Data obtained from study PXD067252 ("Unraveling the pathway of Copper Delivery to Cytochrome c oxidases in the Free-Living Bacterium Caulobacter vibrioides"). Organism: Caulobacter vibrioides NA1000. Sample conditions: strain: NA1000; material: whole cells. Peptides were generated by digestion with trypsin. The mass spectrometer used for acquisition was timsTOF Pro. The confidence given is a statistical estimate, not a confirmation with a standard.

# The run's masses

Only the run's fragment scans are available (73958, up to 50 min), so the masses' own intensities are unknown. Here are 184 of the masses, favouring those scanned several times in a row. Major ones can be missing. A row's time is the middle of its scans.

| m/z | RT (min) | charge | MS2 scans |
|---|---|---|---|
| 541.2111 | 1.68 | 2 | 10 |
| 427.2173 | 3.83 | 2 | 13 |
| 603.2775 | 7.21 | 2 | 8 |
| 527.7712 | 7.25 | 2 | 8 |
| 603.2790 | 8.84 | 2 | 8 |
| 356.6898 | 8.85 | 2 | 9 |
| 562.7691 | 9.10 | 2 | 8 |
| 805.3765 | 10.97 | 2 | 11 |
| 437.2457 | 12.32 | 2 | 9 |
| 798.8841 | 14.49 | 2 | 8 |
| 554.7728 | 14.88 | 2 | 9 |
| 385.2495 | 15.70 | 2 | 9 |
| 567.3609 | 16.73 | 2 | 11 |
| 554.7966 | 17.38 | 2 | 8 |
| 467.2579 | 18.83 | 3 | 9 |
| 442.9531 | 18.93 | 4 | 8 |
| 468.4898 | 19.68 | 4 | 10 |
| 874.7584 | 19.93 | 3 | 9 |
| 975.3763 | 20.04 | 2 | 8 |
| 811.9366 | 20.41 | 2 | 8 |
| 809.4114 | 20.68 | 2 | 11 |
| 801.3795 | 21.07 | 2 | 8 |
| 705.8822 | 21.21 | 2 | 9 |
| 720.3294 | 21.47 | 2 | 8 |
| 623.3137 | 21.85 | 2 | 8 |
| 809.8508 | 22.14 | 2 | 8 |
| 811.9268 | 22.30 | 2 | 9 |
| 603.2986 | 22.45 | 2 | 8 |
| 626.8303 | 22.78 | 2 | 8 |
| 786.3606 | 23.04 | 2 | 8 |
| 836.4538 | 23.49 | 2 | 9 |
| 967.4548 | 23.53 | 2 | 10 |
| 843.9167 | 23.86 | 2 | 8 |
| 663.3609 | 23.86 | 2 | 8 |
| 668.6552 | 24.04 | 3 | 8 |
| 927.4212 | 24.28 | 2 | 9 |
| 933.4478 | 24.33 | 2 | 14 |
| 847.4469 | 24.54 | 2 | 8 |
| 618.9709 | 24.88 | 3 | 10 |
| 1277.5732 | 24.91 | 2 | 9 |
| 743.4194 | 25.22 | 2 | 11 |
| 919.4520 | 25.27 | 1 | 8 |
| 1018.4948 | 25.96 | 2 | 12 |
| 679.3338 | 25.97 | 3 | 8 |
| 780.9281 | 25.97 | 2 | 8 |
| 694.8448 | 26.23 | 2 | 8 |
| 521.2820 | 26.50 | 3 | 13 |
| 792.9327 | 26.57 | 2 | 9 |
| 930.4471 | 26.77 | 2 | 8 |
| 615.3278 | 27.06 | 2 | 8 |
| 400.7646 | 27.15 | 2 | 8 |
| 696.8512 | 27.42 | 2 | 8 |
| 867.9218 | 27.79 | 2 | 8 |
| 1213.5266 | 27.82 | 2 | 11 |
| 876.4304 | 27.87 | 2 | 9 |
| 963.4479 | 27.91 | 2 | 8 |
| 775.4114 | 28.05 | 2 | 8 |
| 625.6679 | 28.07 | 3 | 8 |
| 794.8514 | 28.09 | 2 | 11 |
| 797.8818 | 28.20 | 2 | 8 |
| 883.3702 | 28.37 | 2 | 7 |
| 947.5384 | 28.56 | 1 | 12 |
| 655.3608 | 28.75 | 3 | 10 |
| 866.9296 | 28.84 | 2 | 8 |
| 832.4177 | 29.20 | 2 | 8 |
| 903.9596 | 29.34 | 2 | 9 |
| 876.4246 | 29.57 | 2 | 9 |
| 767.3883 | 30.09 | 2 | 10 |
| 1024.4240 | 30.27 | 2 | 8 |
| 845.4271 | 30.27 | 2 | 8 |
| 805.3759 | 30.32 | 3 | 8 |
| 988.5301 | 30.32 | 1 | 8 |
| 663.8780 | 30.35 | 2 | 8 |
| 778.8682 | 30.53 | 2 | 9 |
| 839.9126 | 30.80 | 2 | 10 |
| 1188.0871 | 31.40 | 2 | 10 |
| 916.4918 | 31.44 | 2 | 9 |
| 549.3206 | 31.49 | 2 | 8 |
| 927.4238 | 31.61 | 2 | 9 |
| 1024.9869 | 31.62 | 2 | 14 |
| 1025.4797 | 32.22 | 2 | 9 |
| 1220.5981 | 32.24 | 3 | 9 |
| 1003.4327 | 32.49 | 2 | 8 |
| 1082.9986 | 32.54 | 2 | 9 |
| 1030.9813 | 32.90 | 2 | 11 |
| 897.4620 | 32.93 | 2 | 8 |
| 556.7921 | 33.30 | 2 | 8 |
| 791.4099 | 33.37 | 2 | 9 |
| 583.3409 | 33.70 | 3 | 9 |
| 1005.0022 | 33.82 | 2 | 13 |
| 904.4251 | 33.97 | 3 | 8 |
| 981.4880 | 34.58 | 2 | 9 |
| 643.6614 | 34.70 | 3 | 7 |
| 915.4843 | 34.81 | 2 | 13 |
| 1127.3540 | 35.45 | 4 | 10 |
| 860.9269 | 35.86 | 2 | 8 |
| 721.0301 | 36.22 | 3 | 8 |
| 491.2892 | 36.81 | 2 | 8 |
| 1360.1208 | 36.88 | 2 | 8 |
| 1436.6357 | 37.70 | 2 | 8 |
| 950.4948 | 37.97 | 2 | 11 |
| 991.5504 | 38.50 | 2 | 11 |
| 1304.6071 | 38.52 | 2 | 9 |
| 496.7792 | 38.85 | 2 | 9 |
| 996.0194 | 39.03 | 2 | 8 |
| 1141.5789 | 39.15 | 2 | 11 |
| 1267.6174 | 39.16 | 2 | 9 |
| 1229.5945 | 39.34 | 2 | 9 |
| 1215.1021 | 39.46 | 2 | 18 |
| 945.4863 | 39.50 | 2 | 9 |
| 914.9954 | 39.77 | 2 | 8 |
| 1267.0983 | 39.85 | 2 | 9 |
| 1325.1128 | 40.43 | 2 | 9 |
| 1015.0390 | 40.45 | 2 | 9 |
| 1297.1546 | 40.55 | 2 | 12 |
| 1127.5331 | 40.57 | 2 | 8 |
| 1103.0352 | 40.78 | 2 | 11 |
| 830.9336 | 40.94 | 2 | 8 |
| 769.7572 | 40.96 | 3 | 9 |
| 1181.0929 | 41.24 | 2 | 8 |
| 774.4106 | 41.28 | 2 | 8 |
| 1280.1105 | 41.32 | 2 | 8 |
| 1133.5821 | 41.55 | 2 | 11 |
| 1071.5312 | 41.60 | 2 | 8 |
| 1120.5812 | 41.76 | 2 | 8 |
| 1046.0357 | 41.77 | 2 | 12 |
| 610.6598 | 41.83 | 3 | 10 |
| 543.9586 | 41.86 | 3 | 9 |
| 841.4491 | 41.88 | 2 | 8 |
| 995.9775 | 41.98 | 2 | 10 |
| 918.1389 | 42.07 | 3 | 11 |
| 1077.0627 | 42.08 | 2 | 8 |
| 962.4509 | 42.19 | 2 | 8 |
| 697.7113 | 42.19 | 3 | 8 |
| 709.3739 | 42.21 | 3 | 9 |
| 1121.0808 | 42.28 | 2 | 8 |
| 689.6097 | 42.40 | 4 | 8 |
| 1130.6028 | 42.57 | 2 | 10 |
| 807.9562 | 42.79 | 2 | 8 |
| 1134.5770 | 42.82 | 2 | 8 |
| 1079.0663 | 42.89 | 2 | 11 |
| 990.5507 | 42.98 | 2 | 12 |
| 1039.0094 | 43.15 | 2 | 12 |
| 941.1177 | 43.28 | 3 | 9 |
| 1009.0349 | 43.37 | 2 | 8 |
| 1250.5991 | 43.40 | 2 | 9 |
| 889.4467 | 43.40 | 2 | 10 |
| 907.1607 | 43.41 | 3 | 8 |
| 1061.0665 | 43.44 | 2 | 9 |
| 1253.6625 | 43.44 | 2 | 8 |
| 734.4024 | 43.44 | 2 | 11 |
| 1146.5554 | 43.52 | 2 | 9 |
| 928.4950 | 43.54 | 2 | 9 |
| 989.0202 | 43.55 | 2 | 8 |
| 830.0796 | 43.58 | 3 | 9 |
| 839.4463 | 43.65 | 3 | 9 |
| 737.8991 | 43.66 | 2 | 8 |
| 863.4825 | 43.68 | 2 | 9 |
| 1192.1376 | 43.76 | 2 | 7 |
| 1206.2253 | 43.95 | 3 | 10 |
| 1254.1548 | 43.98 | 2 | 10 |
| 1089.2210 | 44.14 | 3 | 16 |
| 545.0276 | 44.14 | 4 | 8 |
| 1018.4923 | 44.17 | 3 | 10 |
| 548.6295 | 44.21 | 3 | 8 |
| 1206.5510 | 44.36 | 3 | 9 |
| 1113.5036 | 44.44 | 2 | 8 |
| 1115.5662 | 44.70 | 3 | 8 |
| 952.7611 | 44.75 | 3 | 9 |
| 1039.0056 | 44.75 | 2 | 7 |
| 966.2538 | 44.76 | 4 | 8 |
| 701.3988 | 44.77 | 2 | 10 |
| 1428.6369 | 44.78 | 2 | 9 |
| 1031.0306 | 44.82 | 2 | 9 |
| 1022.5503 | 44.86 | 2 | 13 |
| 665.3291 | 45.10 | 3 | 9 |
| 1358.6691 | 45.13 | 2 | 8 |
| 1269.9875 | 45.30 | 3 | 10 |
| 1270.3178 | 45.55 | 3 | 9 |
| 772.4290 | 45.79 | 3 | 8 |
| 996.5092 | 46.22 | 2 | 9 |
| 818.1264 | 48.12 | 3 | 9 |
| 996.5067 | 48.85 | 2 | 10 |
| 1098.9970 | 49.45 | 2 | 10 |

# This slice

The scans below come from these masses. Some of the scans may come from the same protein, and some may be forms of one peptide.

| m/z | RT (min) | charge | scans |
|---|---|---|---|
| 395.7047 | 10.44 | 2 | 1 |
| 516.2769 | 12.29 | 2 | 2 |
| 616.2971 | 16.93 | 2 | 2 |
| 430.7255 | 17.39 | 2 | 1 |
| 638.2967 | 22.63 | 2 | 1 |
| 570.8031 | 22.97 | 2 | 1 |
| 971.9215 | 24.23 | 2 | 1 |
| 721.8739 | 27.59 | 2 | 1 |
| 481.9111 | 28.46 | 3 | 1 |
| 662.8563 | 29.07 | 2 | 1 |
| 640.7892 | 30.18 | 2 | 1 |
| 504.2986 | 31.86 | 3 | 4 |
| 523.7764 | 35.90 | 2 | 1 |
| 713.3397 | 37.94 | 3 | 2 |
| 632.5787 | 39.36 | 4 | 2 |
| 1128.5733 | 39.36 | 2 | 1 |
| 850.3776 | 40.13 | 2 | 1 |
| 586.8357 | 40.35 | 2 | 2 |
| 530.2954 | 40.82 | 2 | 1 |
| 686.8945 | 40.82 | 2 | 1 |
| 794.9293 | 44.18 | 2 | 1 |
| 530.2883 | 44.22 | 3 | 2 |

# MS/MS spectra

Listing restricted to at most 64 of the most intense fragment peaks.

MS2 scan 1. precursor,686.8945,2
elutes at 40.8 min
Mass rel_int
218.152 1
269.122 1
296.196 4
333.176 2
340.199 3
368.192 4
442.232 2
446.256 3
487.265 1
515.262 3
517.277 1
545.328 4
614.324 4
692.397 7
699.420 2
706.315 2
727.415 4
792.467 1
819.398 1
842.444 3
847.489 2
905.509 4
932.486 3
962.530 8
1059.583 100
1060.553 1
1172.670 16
Ions assigned:
mz,ion
218.152,y2+ +AK
333.176,y3+ +D
446.256,y4+ +I
545.328,y5+ +V
692.397,y6+ +F
905.509,y9+ +GGV
962.530,y10+ +G
1059.583,y11+ +P
1172.670,y12+ +L
296.196,b3-H2O+
269.122,PGGG internal
368.192,PGGGV internal
515.262,PGGGVF internal
Best hit: VTLPGGGVFVIDAK (0.99)
Source protein: DNA recombination protein RmuC homolog (CCNA_00272, A0A0H3C465)

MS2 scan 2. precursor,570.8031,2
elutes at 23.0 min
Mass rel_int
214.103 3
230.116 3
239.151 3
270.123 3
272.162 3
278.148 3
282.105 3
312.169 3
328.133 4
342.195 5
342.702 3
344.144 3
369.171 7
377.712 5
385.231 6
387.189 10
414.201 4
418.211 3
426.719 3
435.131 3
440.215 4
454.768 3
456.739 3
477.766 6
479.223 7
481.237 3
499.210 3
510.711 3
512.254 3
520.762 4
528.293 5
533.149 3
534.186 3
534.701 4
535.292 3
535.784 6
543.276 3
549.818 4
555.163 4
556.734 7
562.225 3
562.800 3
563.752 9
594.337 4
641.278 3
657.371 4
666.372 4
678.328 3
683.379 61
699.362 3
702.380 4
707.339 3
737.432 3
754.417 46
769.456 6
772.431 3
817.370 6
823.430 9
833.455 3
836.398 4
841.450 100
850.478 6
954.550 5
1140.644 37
Ions assigned:
mz,ion
683.379,y7+
342.195,y7++
754.417,y8+ +A
377.712,y8++
841.450,y9+ +S
954.550,y10+ +I
477.766,y10++
535.292,y11++ +D
387.189,b4+
594.337,y6-H2O+
823.430,y9-H2O+
369.171,b4-H2O+
440.215,b5-H2O+
272.162,a3+
Best hit: ADISAATT(-h2o)GPVR (0.20); else ADISAAT(-h2o)TGPVR (0.20)
Source protein: 2,3,4,5-tetrahydropyridine-2,6-dicarboxylate N-succinyltransferase (dapD, Q9ABE7), if the peptide is right

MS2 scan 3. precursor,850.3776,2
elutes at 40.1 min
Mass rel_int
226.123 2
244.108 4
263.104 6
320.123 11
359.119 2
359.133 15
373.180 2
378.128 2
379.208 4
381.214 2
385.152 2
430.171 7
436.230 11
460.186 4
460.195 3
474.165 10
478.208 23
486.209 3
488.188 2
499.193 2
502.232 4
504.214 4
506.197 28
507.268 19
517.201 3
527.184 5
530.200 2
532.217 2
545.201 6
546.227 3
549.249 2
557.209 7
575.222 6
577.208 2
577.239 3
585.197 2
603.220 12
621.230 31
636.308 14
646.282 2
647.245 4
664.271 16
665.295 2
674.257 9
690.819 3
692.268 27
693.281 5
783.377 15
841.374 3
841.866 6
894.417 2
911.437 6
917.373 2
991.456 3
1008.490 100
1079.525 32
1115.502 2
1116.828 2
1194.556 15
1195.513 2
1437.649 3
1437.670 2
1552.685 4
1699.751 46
Ions assigned:
mz,ion
379.208,y3+ +GFR
436.230,y4+ +G
507.268,y5+ +A
636.308,y6+ +E
783.377,y7+ +F
911.437,y8+ +Q
1008.490,y9+ +P
1079.525,y10+ +A
1194.556,y11+ +D
690.819,y12++ +W
1437.649,y13+ +G
1552.685,y14+ +D
263.104,b2+ +FD
320.123,b3+ +G
506.197,b4+ +W
621.230,b5+ +D
692.268,b6+ +A
917.373,b8+ +PQ
894.417,y8-NH3+
991.456,y9-NH3+
488.188,b4-H2O+
603.220,b5-H2O+
674.257,b6-H2O+
478.208,a4+
664.271,a6+
841.374,parent-H2O++
841.866,parent-NH3++
1699.751,parent+
244.108,GW internal
359.133,DGW internal
430.171,GWDA internal
502.232,PQFE internal
Best hit: FDGWDAPQFEAGGFR (0.99)
Source protein: 2,3,4,5-tetrahydropyridine-2,6-dicarboxylate N-succinyltransferase (dapD, Q9ABE7)

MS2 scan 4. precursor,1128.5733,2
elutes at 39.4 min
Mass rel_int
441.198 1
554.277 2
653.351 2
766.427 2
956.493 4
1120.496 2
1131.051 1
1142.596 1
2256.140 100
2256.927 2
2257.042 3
Ions assigned:
mz,ion
956.493,y8+
441.198,b4+
554.277,b5+ +I
653.351,b6+ +V
766.427,b7+ +L
2256.140,parent+
Best hit: PDEVIVLPAHNDPFEGLHTR (0.90)
Source protein: Zinc metallohydrolase, glyoxalase II family (CCNA_00399, A0A0H3C3I8)

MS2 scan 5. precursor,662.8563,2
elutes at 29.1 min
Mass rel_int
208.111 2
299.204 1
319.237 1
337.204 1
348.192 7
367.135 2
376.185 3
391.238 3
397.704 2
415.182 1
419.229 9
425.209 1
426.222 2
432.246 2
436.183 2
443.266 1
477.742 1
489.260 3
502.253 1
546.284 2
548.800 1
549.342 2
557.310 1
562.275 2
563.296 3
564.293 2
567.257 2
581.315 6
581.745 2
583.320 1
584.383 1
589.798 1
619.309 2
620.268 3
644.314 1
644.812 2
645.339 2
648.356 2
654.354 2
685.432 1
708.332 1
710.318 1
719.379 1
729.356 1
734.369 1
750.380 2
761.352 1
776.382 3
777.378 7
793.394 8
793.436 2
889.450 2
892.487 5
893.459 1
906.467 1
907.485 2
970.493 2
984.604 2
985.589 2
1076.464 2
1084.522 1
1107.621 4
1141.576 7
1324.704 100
Ions assigned:
mz,ion
581.315,y4+
793.394,y6+ +PD
489.260,y8++ +AL
348.192,b3+ +AIY
419.229,b4+ +A
564.293,y4-NH3+
889.450,y7-NH3+
562.275,y9-NH3++
1324.704,parent+
Best hit: AIYALPDSYRR (0.90)
Source protein: Zinc metallohydrolase, glyoxalase II family (CCNA_00399, A0A0H3C3I8)

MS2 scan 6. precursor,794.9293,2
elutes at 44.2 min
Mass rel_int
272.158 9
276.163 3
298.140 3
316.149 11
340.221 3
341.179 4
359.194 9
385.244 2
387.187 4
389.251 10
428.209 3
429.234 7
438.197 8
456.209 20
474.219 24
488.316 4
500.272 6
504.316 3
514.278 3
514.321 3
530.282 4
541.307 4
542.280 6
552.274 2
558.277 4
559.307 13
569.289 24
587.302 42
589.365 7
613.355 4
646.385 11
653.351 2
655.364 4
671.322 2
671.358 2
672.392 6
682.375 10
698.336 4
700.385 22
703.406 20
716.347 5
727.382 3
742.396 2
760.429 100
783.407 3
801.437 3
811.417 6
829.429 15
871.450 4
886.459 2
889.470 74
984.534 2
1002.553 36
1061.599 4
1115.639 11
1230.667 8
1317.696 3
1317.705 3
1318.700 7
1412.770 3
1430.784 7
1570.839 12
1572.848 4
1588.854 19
Ions assigned:
mz,ion
276.163,y2+ +TR
389.251,y3+ +L
488.316,y4+ +V
589.365,y5+ +T
646.385,y6+ +G
703.406,y7+ +G
760.429,y8+ +G
889.470,y9+ +E
1002.553,y10+ +L
1115.639,y11+ +L
1230.667,y12+ +D
1317.705,y13+ +S
1430.784,y14+ +L
272.158,b3+ +SAL
359.194,b4+ +S
474.219,b5+ +D
587.302,b6+ +L
700.385,b7+ +L
829.429,b8+ +E
886.459,b9+ +G
871.450,y9-H2O+
984.534,y10-H2O+
1412.770,y14-H2O+
341.179,b4-H2O+
456.209,b5-H2O+
569.289,b6-H2O+
682.375,b7-H2O+
811.417,b8-H2O+
559.307,a6+
672.392,a7+
801.437,a8+
1588.854,parent+
298.140,LSD-H2O internal
316.149,LSD internal
387.187,ALSD internal
429.234,LSDL internal
Best hit: SALSDLLEGGGTVLTR (0.99)
Source protein: ABC membrane transporter, periplasmic component (CCNA_02405, A0A0H3C9P7)

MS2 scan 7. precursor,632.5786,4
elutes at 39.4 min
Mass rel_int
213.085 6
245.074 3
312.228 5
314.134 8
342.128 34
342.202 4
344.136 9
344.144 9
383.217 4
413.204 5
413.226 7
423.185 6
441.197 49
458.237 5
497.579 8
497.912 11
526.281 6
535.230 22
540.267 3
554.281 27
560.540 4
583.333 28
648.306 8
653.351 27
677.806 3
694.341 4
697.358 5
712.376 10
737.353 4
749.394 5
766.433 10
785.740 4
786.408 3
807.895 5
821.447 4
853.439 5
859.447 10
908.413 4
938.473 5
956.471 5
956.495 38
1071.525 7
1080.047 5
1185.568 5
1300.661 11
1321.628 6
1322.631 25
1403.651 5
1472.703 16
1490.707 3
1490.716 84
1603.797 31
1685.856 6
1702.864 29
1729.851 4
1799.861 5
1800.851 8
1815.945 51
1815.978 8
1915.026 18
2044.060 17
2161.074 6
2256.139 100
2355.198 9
Ions assigned:
mz,ion
413.226,y3+ +HTR
583.333,y5+ +GL
712.376,y6+ +E
859.447,y7+ +F
956.495,y8+ +P
1071.525,y9+ +D
1185.568,y10+ +N
1322.631,y11+ +H
1490.716,y13+ +PA
497.579,y13+++
1603.797,y14+ +L
1702.864,y15+ +V
1915.026,y17+ +VI
2044.060,y18+ +E
1080.047,y19++ +D
2256.139,y20+ +P
2355.198,y21+ +V
785.740,y21+++
786.408,b15++
1815.945,b17+ +PF
938.473,y8-H2O+
1472.703,y13-H2O+
737.353,y13-NH3++
1685.856,y15-NH3+
694.341,b7-H2O+
213.085,PD internal
312.228,VIV internal
342.128,PDE internal
342.202,EVI internal
344.144,DEV internal
413.204,TVPD internal
441.197,VPDE internal
535.230,PAHND internal
554.281,PDEVI internal
653.351,PDEVIV internal
497.912,y13+++ 13C
Best hit: ATVPDEVIVLPAHNDPFEGLHTR (0.99)
Source protein: Zinc metallohydrolase, glyoxalase II family (CCNA_00399, A0A0H3C3I8)

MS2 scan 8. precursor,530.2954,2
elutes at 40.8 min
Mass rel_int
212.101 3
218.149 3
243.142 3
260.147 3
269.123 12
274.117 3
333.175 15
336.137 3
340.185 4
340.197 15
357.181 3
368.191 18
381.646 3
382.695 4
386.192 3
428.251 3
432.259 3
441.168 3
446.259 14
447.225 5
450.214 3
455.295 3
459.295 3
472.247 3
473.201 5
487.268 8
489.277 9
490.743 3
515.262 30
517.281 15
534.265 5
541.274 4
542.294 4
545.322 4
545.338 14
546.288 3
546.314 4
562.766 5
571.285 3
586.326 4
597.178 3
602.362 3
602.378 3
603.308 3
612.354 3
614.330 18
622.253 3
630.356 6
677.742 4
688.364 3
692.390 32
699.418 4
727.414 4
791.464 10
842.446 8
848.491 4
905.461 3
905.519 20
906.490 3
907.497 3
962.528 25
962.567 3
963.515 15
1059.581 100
Compared with scan 1, the neutral mass is about 313.20 Da lighter. Shared peaks include that scan's y2+, y3+, y4+, y5+, y6+, y9+ and y10+.
Ions assigned:
mz,ion
218.149,y2+ +AK
333.175,y3+ +D
446.259,y4+ +I
545.322,y5+ +V
692.390,y6+ +F
791.464,y7+ +V
848.491,y8+ +G
905.519,y9+ +G
962.528,y10+ +G
212.101,b3+ +PGG
269.123,b4+ +G
368.191,b5+ +V
515.262,b6+ +F
614.330,b7+ +V
727.414,b8+ +I
842.446,b9+ +D
428.251,y4-H2O+
340.197,a5+
487.268,a6+
699.418,a8+
1059.581,parent+
459.295,VFVI internal
Best hit: PGGGVFVIDAK (0.99)
Source protein: DNA recombination protein RmuC homolog (CCNA_00272, A0A0H3C465)

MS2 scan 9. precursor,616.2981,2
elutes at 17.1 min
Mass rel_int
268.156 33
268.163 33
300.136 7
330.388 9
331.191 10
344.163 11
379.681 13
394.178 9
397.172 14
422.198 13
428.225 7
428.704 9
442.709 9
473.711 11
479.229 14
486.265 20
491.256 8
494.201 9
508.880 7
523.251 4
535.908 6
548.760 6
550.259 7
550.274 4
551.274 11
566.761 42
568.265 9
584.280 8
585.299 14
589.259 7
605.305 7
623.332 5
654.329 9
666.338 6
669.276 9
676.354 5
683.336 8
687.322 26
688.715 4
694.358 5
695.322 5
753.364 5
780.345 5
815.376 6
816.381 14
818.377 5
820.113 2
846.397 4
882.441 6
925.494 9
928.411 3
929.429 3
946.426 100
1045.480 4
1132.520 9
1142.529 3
Ions assigned:
mz,ion
422.198,y4+
479.229,y5+ +G
550.259,y6+ +A
687.322,y7+ +H
344.163,y7++
379.681,y8++ +A
815.376,y9+ +G
946.426,y10+ +M
473.711,y10++
1045.480,y11+ +V
523.251,y11++
1132.520,y12+ +S
566.761,y12++
753.364,b8+
486.265,y6-CH4SO+
694.358,y8-CH4SO+
268.163,b3-H2O+
Best hit: VSVMGAHAGAM(ox)GK (0.99)
Source protein: DNA recombination protein RmuC homolog (CCNA_00272, A0A0H3C465)

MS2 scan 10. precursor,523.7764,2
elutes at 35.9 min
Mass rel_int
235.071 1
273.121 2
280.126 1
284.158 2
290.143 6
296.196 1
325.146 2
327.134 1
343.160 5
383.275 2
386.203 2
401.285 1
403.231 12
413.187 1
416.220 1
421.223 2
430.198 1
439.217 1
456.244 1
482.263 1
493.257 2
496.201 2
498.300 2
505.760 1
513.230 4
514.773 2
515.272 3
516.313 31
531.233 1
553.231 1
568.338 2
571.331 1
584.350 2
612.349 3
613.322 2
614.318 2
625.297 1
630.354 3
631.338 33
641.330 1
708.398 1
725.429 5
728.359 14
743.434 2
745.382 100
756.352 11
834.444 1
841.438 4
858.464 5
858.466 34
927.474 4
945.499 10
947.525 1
Ions assigned:
mz,ion
290.143,y2+ +RD
403.231,y3+ +L
516.313,y4+ +L
631.338,y5+ +D
745.382,y6+ +N
858.466,y7+ +I
945.499,y8+ +S
416.220,b4+
531.233,b5+ +D
273.121,y2-NH3+
386.203,y3-NH3+
498.300,y4-H2O+
613.322,y5-H2O+
614.318,y5-NH3+
728.359,y6-NH3+
841.438,y7-NH3+
421.223,y7-NH3++
927.474,y8-H2O+
284.158,b3-H2O+
513.230,b5-H2O+
514.773,parent-H2O++
343.160,IND internal
383.275,LLR internal
456.244,INDL internal
Best hit: TSINDLLRD (0.99)
Source protein: 2,3,4,5-tetrahydropyridine-2,6-dicarboxylate N-succinyltransferase (dapD, Q9ABE7)

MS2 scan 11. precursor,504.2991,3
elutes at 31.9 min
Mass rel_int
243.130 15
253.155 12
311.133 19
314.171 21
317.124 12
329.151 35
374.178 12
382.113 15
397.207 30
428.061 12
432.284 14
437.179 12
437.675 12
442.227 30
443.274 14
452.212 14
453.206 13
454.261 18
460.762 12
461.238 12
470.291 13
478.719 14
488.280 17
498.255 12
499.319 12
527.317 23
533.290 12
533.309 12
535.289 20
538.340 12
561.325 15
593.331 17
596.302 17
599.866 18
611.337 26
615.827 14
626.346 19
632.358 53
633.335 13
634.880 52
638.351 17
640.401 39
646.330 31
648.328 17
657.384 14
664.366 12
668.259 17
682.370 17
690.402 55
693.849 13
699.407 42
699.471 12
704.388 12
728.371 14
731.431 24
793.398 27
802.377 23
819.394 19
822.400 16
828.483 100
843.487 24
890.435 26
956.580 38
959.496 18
Ions assigned:
mz,ion
432.284,y4+
561.325,y5+ +E
632.358,y6+ +A
731.431,y7+ +V
828.483,y8+ +P
956.580,y9+ +K
634.880,y12++ +AQL
699.407,y13++ +E
243.130,b2+ +LE
314.171,b3+ +A
442.227,b4+ +Q
690.402,y13-H2O++
397.207,PVAE internal
498.255,PVAET internal
611.337,PVAETL internal
Best hit: LEAQLKPVAETLAK (0.99)
Source protein: DNA recombination protein RmuC homolog (CCNA_00272, A0A0H3C465)

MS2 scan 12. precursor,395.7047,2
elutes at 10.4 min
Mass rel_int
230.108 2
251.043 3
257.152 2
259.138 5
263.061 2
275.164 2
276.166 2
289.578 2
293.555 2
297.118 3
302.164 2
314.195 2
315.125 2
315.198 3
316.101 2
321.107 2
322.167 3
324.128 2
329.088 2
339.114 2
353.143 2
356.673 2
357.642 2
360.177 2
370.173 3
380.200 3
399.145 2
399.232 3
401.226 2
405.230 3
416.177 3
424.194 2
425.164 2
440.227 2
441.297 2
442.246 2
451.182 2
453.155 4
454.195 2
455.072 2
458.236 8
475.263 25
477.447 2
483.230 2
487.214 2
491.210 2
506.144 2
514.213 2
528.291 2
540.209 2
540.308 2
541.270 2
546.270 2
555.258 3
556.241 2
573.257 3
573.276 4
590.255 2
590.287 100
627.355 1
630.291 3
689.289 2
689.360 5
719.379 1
Ions assigned:
mz,ion
276.166,y2+ +TR
475.263,y4+ +AQ
590.287,y5+ +D
689.360,y6+ +V
259.138,y2-NH3+
458.236,y4-NH3+
573.257,y5-NH3+
416.177,DAQT internal
Best hit: TVDAQTR (0.98)
Source protein: 2,3,4,5-tetrahydropyridine-2,6-dicarboxylate N-succinyltransferase (dapD, Q9ABE7)

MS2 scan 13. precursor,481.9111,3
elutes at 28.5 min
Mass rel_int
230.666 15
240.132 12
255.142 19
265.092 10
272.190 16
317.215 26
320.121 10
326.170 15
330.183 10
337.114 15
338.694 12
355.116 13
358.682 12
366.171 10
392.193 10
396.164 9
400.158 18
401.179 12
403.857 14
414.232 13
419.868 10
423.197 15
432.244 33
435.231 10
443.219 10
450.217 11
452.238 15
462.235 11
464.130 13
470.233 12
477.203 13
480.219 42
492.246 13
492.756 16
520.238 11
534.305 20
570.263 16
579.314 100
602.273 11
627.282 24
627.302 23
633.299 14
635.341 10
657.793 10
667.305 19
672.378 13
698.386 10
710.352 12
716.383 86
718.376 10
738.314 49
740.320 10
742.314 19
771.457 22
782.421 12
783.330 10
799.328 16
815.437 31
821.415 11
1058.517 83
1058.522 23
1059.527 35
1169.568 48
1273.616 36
Ions assigned:
mz,ion
317.215,y3+ +GIK
432.244,y4+ +N(deam)
579.314,y5+ +F
716.383,y6+ +H
815.437,y7+ +V
1058.522,y10+ +GGE
1273.616,y12+ +SQ
443.219,b5+
414.232,y4-H2O+
492.246,y9-H2O++
1169.568,y11-NH3+
240.132,b3-H2O+
710.352,b8-H2O+
320.121,FN(deam)G internal
400.158,HFN(deam) internal
423.197,GEVH internal
Best hit: GLSQGGEVHFN(deam)GIK (0.98)
Source protein: ABC membrane transporter, periplasmic component (CCNA_02405, A0A0H3C9P7)

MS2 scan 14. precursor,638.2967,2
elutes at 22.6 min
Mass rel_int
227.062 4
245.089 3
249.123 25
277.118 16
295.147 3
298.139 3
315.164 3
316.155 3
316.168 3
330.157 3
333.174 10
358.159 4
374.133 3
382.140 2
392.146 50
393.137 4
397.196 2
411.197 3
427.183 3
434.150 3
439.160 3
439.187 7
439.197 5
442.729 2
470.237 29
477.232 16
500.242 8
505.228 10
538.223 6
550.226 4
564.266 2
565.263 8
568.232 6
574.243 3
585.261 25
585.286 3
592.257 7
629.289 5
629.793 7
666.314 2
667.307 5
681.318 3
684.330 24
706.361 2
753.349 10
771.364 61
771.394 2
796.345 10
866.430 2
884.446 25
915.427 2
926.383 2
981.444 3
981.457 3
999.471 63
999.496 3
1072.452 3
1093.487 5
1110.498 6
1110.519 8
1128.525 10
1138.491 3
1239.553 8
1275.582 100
Ions assigned:
mz,ion
333.174,y3+ +EGK
470.237,y4+ +H
585.261,y5+ +D
684.330,y6+ +V
771.364,y7+ +S
884.446,y8+ +L
442.729,y8++
999.471,y9+ +D
500.242,y9++
1128.525,y10+ +E
277.118,b2+ +FE
392.146,b3+ +D
505.228,b4+ +L
592.257,b5+ +S
1072.452,b9+
315.164,y3-H2O+
316.155,y3-NH3+
568.232,y5-NH3+
666.314,y6-H2O+
667.307,y6-NH3+
753.349,y7-H2O+
866.430,y8-H2O+
981.457,y9-H2O+
1110.498,y10-H2O+
374.133,b3-H2O+
574.243,b5-H2O+
249.123,a2+
477.232,a4+
564.266,a5+
629.289,parent-H2O++
629.793,parent-NH3++
1275.582,parent+
358.159,EDL internal
Best hit: FEDLSVDHEGK (0.99)
Source protein: DNA recombination protein RmuC homolog (CCNA_00272, A0A0H3C465)

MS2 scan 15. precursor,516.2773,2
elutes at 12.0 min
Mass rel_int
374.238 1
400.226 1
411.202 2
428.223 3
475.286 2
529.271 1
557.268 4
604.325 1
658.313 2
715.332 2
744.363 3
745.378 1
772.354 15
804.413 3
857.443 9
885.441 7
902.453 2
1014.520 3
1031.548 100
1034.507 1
Ions assigned:
mz,ion
374.238,y4+
475.286,y5+ +T
604.325,y6+ +E
804.413,y8+ +AE
428.223,b4+
557.268,b5+ +E
658.313,b6+ +T
715.332,b7+ +G
772.354,b8+ +G
885.441,b9+ +L
411.202,b4-NH3+
400.226,a4+
529.271,a5+
744.363,a8+
857.443,a9+
1031.548,parent+
Best hit: ARAEETGGLK (0.99)
Source protein: DNA recombination protein RmuC homolog (CCNA_00272, A0A0H3C465)

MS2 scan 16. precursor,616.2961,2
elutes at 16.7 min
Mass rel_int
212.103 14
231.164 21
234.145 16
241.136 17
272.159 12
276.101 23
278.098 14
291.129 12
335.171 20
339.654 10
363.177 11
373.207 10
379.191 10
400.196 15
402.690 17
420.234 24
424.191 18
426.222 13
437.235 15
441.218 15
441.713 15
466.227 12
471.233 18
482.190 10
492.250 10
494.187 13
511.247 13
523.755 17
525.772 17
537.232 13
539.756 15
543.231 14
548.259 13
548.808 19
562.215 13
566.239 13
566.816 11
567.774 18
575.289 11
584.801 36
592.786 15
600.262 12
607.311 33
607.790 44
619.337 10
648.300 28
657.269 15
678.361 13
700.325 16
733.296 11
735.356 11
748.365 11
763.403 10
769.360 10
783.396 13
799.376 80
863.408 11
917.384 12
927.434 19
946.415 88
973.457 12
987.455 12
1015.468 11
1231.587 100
Ions assigned:
mz,ion
335.171,y3+ +MGK
799.376,y9+
400.196,y9++
946.415,y10+ +M(ox)
769.360,b8+
1231.587,parent+
276.101,M(ox)GA internal
Best hit: VSVM(ox)GAHAGAMGK (0.90)
Source protein: DNA recombination protein RmuC homolog (CCNA_00272, A0A0H3C465)

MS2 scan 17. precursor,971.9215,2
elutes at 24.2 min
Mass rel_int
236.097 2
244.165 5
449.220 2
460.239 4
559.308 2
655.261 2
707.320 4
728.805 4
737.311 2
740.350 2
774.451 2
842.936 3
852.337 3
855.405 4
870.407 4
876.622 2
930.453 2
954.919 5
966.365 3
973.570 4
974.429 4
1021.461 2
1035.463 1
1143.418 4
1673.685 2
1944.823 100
Ions assigned:
mz,ion
244.165,y2+ +PK
460.239,y4+ +SE
559.308,y5+ +V
966.365,b8+
Best hit: MRDGFEDDTTESVSEPK (0.90)
Source protein: Zinc metallohydrolase, glyoxalase II family (CCNA_00399, A0A0H3C3I8)

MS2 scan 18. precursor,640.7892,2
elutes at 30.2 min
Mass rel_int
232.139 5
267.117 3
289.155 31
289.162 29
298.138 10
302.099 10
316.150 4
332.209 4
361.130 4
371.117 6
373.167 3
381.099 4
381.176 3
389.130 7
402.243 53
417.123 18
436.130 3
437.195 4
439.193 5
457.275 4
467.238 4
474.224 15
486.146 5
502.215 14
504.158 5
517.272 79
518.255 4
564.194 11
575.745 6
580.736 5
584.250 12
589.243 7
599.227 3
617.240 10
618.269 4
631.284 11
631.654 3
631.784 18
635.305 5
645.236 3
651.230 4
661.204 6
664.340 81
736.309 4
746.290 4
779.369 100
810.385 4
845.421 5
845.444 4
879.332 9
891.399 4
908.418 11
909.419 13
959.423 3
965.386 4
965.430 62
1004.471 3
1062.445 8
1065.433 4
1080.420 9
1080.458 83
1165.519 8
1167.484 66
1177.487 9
Ions assigned:
mz,ion
232.139,y2+ +GR
289.162,y3+ +G
402.243,y4+ +I
517.272,y5+ +D
664.340,y6+ +F
779.369,y7+ +D
908.418,y8+ +E
965.430,y9+ +G
1080.458,y10+ +D
1167.484,y11+ +S
584.250,y11++
316.150,b3+ +LSD
373.167,b4+ +G
502.215,b5+ +E
617.240,b6+ +D
879.332,b8+ +FD
381.176,y7-H2O++
1062.445,y10-H2O+
575.745,y11-NH3++
298.138,b3-H2O+
599.227,b6-H2O+
746.290,b7-H2O+
589.243,a6+
631.784,parent-H2O++
302.099,DGE internal
389.130,SDGE internal
417.123,DGED internal
909.419,y8+ 13C
Best hit: LSDGEDFDIGGR (0.99)
Source protein: Zinc metallohydrolase, glyoxalase II family (CCNA_00399, A0A0H3C3I8)

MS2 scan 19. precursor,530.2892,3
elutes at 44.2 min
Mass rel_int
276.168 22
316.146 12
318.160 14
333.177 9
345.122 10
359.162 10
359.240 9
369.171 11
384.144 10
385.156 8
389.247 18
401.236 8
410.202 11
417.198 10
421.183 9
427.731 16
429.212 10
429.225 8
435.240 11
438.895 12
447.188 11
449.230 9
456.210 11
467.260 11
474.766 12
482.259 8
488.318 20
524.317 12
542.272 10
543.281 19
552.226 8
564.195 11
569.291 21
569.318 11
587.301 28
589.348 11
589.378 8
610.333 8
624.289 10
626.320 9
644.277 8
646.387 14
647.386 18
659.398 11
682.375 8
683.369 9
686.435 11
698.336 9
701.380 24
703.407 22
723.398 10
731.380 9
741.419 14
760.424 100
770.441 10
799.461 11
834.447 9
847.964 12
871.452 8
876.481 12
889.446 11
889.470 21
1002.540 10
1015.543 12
The same neutral mass as scan 6, in a different charge state and at about the same time. Shared peaks include scan 6's y2+, y3+, y4+, y6+, y7+, y8+, y9+ and y10+.
Ions assigned:
mz,ion
276.168,y2+ +TR
389.247,y3+ +L
488.318,y4+ +V
646.387,y6+ +GT
703.407,y7+ +G
760.424,y8+ +G
889.470,y9+ +E
1002.540,y10+ +L
587.301,b6+
871.452,y9-H2O+
456.210,b5-H2O+
569.291,b6-H2O+
682.375,b7-H2O+
316.146,LSD internal
Best hit: SALSDLLEGGGTVLTR (0.99)
Source protein: ABC membrane transporter, periplasmic component (CCNA_02405, A0A0H3C9P7)

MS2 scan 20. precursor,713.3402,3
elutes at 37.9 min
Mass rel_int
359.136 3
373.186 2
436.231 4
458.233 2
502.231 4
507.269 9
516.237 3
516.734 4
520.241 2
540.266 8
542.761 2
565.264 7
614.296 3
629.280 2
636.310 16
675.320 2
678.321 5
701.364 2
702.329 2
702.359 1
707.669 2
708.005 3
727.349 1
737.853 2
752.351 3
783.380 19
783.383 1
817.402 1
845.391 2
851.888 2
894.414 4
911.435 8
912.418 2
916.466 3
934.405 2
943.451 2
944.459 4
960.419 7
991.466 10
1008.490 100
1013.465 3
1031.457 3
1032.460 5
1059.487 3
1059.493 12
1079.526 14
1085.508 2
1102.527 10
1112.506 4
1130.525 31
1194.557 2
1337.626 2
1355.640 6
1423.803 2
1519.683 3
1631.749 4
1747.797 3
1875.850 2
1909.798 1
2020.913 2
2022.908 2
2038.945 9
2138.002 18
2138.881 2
Compared with scan 3, the neutral mass is about 438.26 Da heavier. Shared peaks include that scan's y4+, y5+, y6+, y7+, y8+, y9+, y10+ and y11+. Moved by the same mass: scan 3's b2+ to 701.364 (b6+ here), b4+ to 944.459 (b8+ here), b5+ to 1059.487 (b9+ here), b6+ to 1130.525 (b10+ here), b8+ to 1355.640 (b12+ here).
Ions assigned:
mz,ion
436.231,y4+
507.269,y5+ +A
636.310,y6+ +E
783.380,y7+ +F
911.435,y8+ +Q
1008.490,y9+ +P
1079.526,y10+ +A
540.266,y10++
1194.557,y11+ +D
2038.945,y18+
701.364,b6+
944.459,b8+ +GW
1059.487,b9+ +D
1130.525,b10+ +A
614.296,b11++ +P
1355.640,b12+ +Q
678.321,b12++
1631.749,b14+ +FE
851.888,b15++ +A
894.414,y8-NH3+
991.466,y9-NH3+
2020.913,y18-H2O+
1112.506,b10-H2O+
1337.626,b12-H2O+
916.466,a8+
1102.527,a10+
707.669,parent-NH3+++
2138.002,parent+
359.136,DGW internal
373.186,PQF internal
502.231,PQFE internal
708.005,parent-NH3+++ 13C
Best hit: VPNKFDGWDAPQFEAGGFR (0.99)
Source protein: 2,3,4,5-tetrahydropyridine-2,6-dicarboxylate N-succinyltransferase (dapD, Q9ABE7)
Likely co-fragmented peptide: LFQDLGIEGDRFDPENDR (3+, m/z 712.67): y13+ 1519.683, y15+ 1747.797, y16+ 1875.850, y17+ 2022.908

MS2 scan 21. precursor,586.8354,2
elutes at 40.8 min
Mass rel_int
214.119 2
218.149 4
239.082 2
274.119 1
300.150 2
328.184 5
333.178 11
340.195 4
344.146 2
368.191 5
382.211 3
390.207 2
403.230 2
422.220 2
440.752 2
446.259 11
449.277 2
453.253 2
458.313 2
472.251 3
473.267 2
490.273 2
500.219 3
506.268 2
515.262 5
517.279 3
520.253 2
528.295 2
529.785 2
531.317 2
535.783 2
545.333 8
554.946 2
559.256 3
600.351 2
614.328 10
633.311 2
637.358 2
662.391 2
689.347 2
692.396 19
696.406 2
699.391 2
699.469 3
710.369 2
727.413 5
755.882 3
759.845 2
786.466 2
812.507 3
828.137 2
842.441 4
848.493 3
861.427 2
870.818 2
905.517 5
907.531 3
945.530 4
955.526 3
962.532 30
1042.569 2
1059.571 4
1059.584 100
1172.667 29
Against scan 8, this peptide measures about 113.08 Da heavier. Shared peaks include scan 8's y2+, y3+, y4+, y5+, y6+, y8+, y9+ and y10+. Shifted by that mass: scan 8's b4+ to 382.211 (b5+ here), b7+ to 727.413 (b8+ here), b9+ to 955.526 (b10+ here).
Ions assigned:
mz,ion
218.149,y2+ +AK
333.178,y3+ +D
446.259,y4+ +I
545.333,y5+ +V
692.396,y6+ +F
848.493,y8+ +GV
905.517,y9+ +G
453.253,y9++
962.532,y10+ +G
1059.584,y11+ +P
382.211,b5+
727.413,b8+ +VFV
955.526,b10+ +ID
528.295,y5-NH3+
1042.569,y11-NH3+
1172.667,parent+
214.119,GGV internal
328.184,VID internal
368.191,PGGGV internal
515.262,PGGGVF internal
Best hit: LPGGGVFVIDAK (0.99)
Source protein: DNA recombination protein RmuC homolog (CCNA_00272, A0A0H3C465)

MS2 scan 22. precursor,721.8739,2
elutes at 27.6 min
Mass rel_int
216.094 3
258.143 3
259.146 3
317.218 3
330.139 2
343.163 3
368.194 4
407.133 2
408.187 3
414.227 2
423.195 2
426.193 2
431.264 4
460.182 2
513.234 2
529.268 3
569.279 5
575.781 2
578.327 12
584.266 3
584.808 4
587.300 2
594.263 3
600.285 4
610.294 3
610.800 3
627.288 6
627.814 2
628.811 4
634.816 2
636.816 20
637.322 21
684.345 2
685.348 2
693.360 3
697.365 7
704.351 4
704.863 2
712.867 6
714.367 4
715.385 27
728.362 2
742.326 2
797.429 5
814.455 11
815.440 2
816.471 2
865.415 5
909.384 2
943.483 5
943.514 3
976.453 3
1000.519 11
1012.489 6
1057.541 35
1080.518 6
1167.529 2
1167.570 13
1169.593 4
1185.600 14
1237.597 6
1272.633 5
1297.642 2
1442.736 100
Compared with scan 13, this peptide measures about 0.98 Da lighter. Recurring here: that scan's y3+. Moved by the same mass: that scan's y4+ to 431.264, y5+ to 578.327, y7+ to 814.455, y10+ to 1057.541, y12+ to 1272.633.
Ions assigned:
mz,ion
317.218,y3+ +GIK
431.264,y4+ +N
578.327,y5+ +F
715.385,y6+ +H
814.455,y7+ +V
943.514,y8+ +E
1000.519,y9+ +G
1057.541,y10+ +G
529.268,y10++
1185.600,y11+ +Q
1272.633,y12+ +S
636.816,y12++
693.360,y13++ +L
258.143,b3+ +GLS
728.362,b8+
865.415,b9+ +H
1012.489,b10+ +F
414.227,y4-NH3+
797.429,y7-NH3+
1167.570,y11-H2O+
627.814,y12-H2O++
684.345,y13-H2O++
368.194,b4-H2O+
426.193,b5-NH3+
712.867,parent-H2O++
1442.736,parent+
330.139,SQGG internal
343.163,GGEV internal
423.195,GEVH internal
637.322,y12++ 13C
Best hit: GLSQGGEVHFNGIK (0.99)
Source protein: ABC membrane transporter, periplasmic component (CCNA_02405, A0A0H3C9P7)

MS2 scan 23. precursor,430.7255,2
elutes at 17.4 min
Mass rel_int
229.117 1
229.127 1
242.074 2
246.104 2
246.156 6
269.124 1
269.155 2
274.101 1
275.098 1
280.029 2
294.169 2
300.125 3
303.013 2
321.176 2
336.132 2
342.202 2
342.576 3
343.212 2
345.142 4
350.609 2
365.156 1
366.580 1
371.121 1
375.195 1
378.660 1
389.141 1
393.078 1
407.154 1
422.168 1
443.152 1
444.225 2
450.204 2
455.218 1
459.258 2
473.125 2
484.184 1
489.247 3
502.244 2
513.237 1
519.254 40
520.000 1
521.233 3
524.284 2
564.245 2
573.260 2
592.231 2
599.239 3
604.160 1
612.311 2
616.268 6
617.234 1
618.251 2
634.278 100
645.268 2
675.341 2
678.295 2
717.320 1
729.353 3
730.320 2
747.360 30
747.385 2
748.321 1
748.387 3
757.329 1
Ions assigned:
mz,ion
246.156,y2+ +AR
375.195,y3+ +E
519.254,y5+ +SG
634.278,y6+ +D
747.360,y7+ +L
342.202,b3+ +LLD
229.127,y2-NH3+
616.268,y6-H2O+
729.353,y7-H2O+
229.117,LD internal
274.101,SGE internal
345.142,SGEA internal
Best hit: LLDSGEAR (0.99)
Source protein: 2,3,4,5-tetrahydropyridine-2,6-dicarboxylate N-succinyltransferase (dapD, Q9ABE7)

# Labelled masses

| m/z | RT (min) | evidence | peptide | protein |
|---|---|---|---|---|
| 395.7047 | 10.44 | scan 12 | TVDAQTR | dapD |
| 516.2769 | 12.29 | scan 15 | ARAEETGGLK | DNA recombination protein RmuC homolog (A0A0H3C465) |
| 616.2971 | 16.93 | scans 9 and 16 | VSVMGAHAGAM(ox)GK | DNA recombination protein RmuC homolog (A0A0H3C465) |
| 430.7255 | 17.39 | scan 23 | LLDSGEAR | dapD |
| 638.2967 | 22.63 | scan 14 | FEDLSVDHEGK | DNA recombination protein RmuC homolog (A0A0H3C465) |
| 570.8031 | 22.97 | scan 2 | ADISAATT(-h2o)GPVR (only a guess) | dapD, if the peptide is right |
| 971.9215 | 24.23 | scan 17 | MRDGFEDDTTESVSEPK | Zinc metallohydrolase, glyoxalase II family (A0A0H3C3I8) |
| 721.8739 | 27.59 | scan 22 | GLSQGGEVHFNGIK | ABC membrane transporter, periplasmic component (A0A0H3C9P7) |
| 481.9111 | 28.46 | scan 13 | GLSQGGEVHFN(deam)GIK | ABC membrane transporter, periplasmic component (A0A0H3C9P7) |
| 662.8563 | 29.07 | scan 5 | AIYALPDSYRR | Zinc metallohydrolase, glyoxalase II family (A0A0H3C3I8) |
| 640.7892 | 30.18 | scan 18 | LSDGEDFDIGGR | Zinc metallohydrolase, glyoxalase II family (A0A0H3C3I8) |
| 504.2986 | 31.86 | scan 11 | LEAQLKPVAETLAK | DNA recombination protein RmuC homolog (A0A0H3C465) |
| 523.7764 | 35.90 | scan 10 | TSINDLLRD | dapD |
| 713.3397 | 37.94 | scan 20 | VPNKFDGWDAPQFEAGGFR | dapD |
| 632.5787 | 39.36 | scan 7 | ATVPDEVIVLPAHNDPFEGLHTR | Zinc metallohydrolase, glyoxalase II family (A0A0H3C3I8) |
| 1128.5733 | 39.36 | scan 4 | PDEVIVLPAHNDPFEGLHTR | Zinc metallohydrolase, glyoxalase II family (A0A0H3C3I8) |
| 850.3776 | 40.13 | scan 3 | FDGWDAPQFEAGGFR | dapD |
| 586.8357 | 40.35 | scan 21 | LPGGGVFVIDAK | DNA recombination protein RmuC homolog (A0A0H3C465) |
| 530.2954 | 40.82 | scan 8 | PGGGVFVIDAK | DNA recombination protein RmuC homolog (A0A0H3C465) |
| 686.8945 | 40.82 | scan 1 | VTLPGGGVFVIDAK | DNA recombination protein RmuC homolog (A0A0H3C465) |
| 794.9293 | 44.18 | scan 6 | SALSDLLEGGGTVLTR | ABC membrane transporter, periplasmic component (A0A0H3C9P7) |
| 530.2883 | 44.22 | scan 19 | SALSDLLEGGGTVLTR | ABC membrane transporter, periplasmic component (A0A0H3C9P7) |

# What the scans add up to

- Scans 1, 8, 9, 11, 14, 15, 16 and 21: 7 peptides of DNA recombination protein RmuC homolog (CCNA_00272, A0A0H3C465). These scans cover residues 101-114, 125-134, 207-220, 345-357 and 384-394 of its 429 residues.
- Scans 3, 10, 12, 20 and 23: 5 peptides of 2,3,4,5-tetrahydropyridine-2,6-dicarboxylate N-succinyltransferase (dapD, Q9ABE7). These scans cover residues 36-43, 90-108, 259-265 and 268-276 of its 276 residues. Scan 2 may belong here too.
- Scans 4, 5, 7, 17 and 18: 5 peptides of Zinc metallohydrolase, glyoxalase II family (CCNA_00399, A0A0H3C3I8). These scans cover residues 1-17, 177-199 and 262-284 of its 365 residues.
- Scans 6, 13, 19 and 22: 2 peptides of ABC membrane transporter, periplasmic component (CCNA_02405, A0A0H3C9P7). These scans cover residues 50-63 and 140-155 of its 312 residues.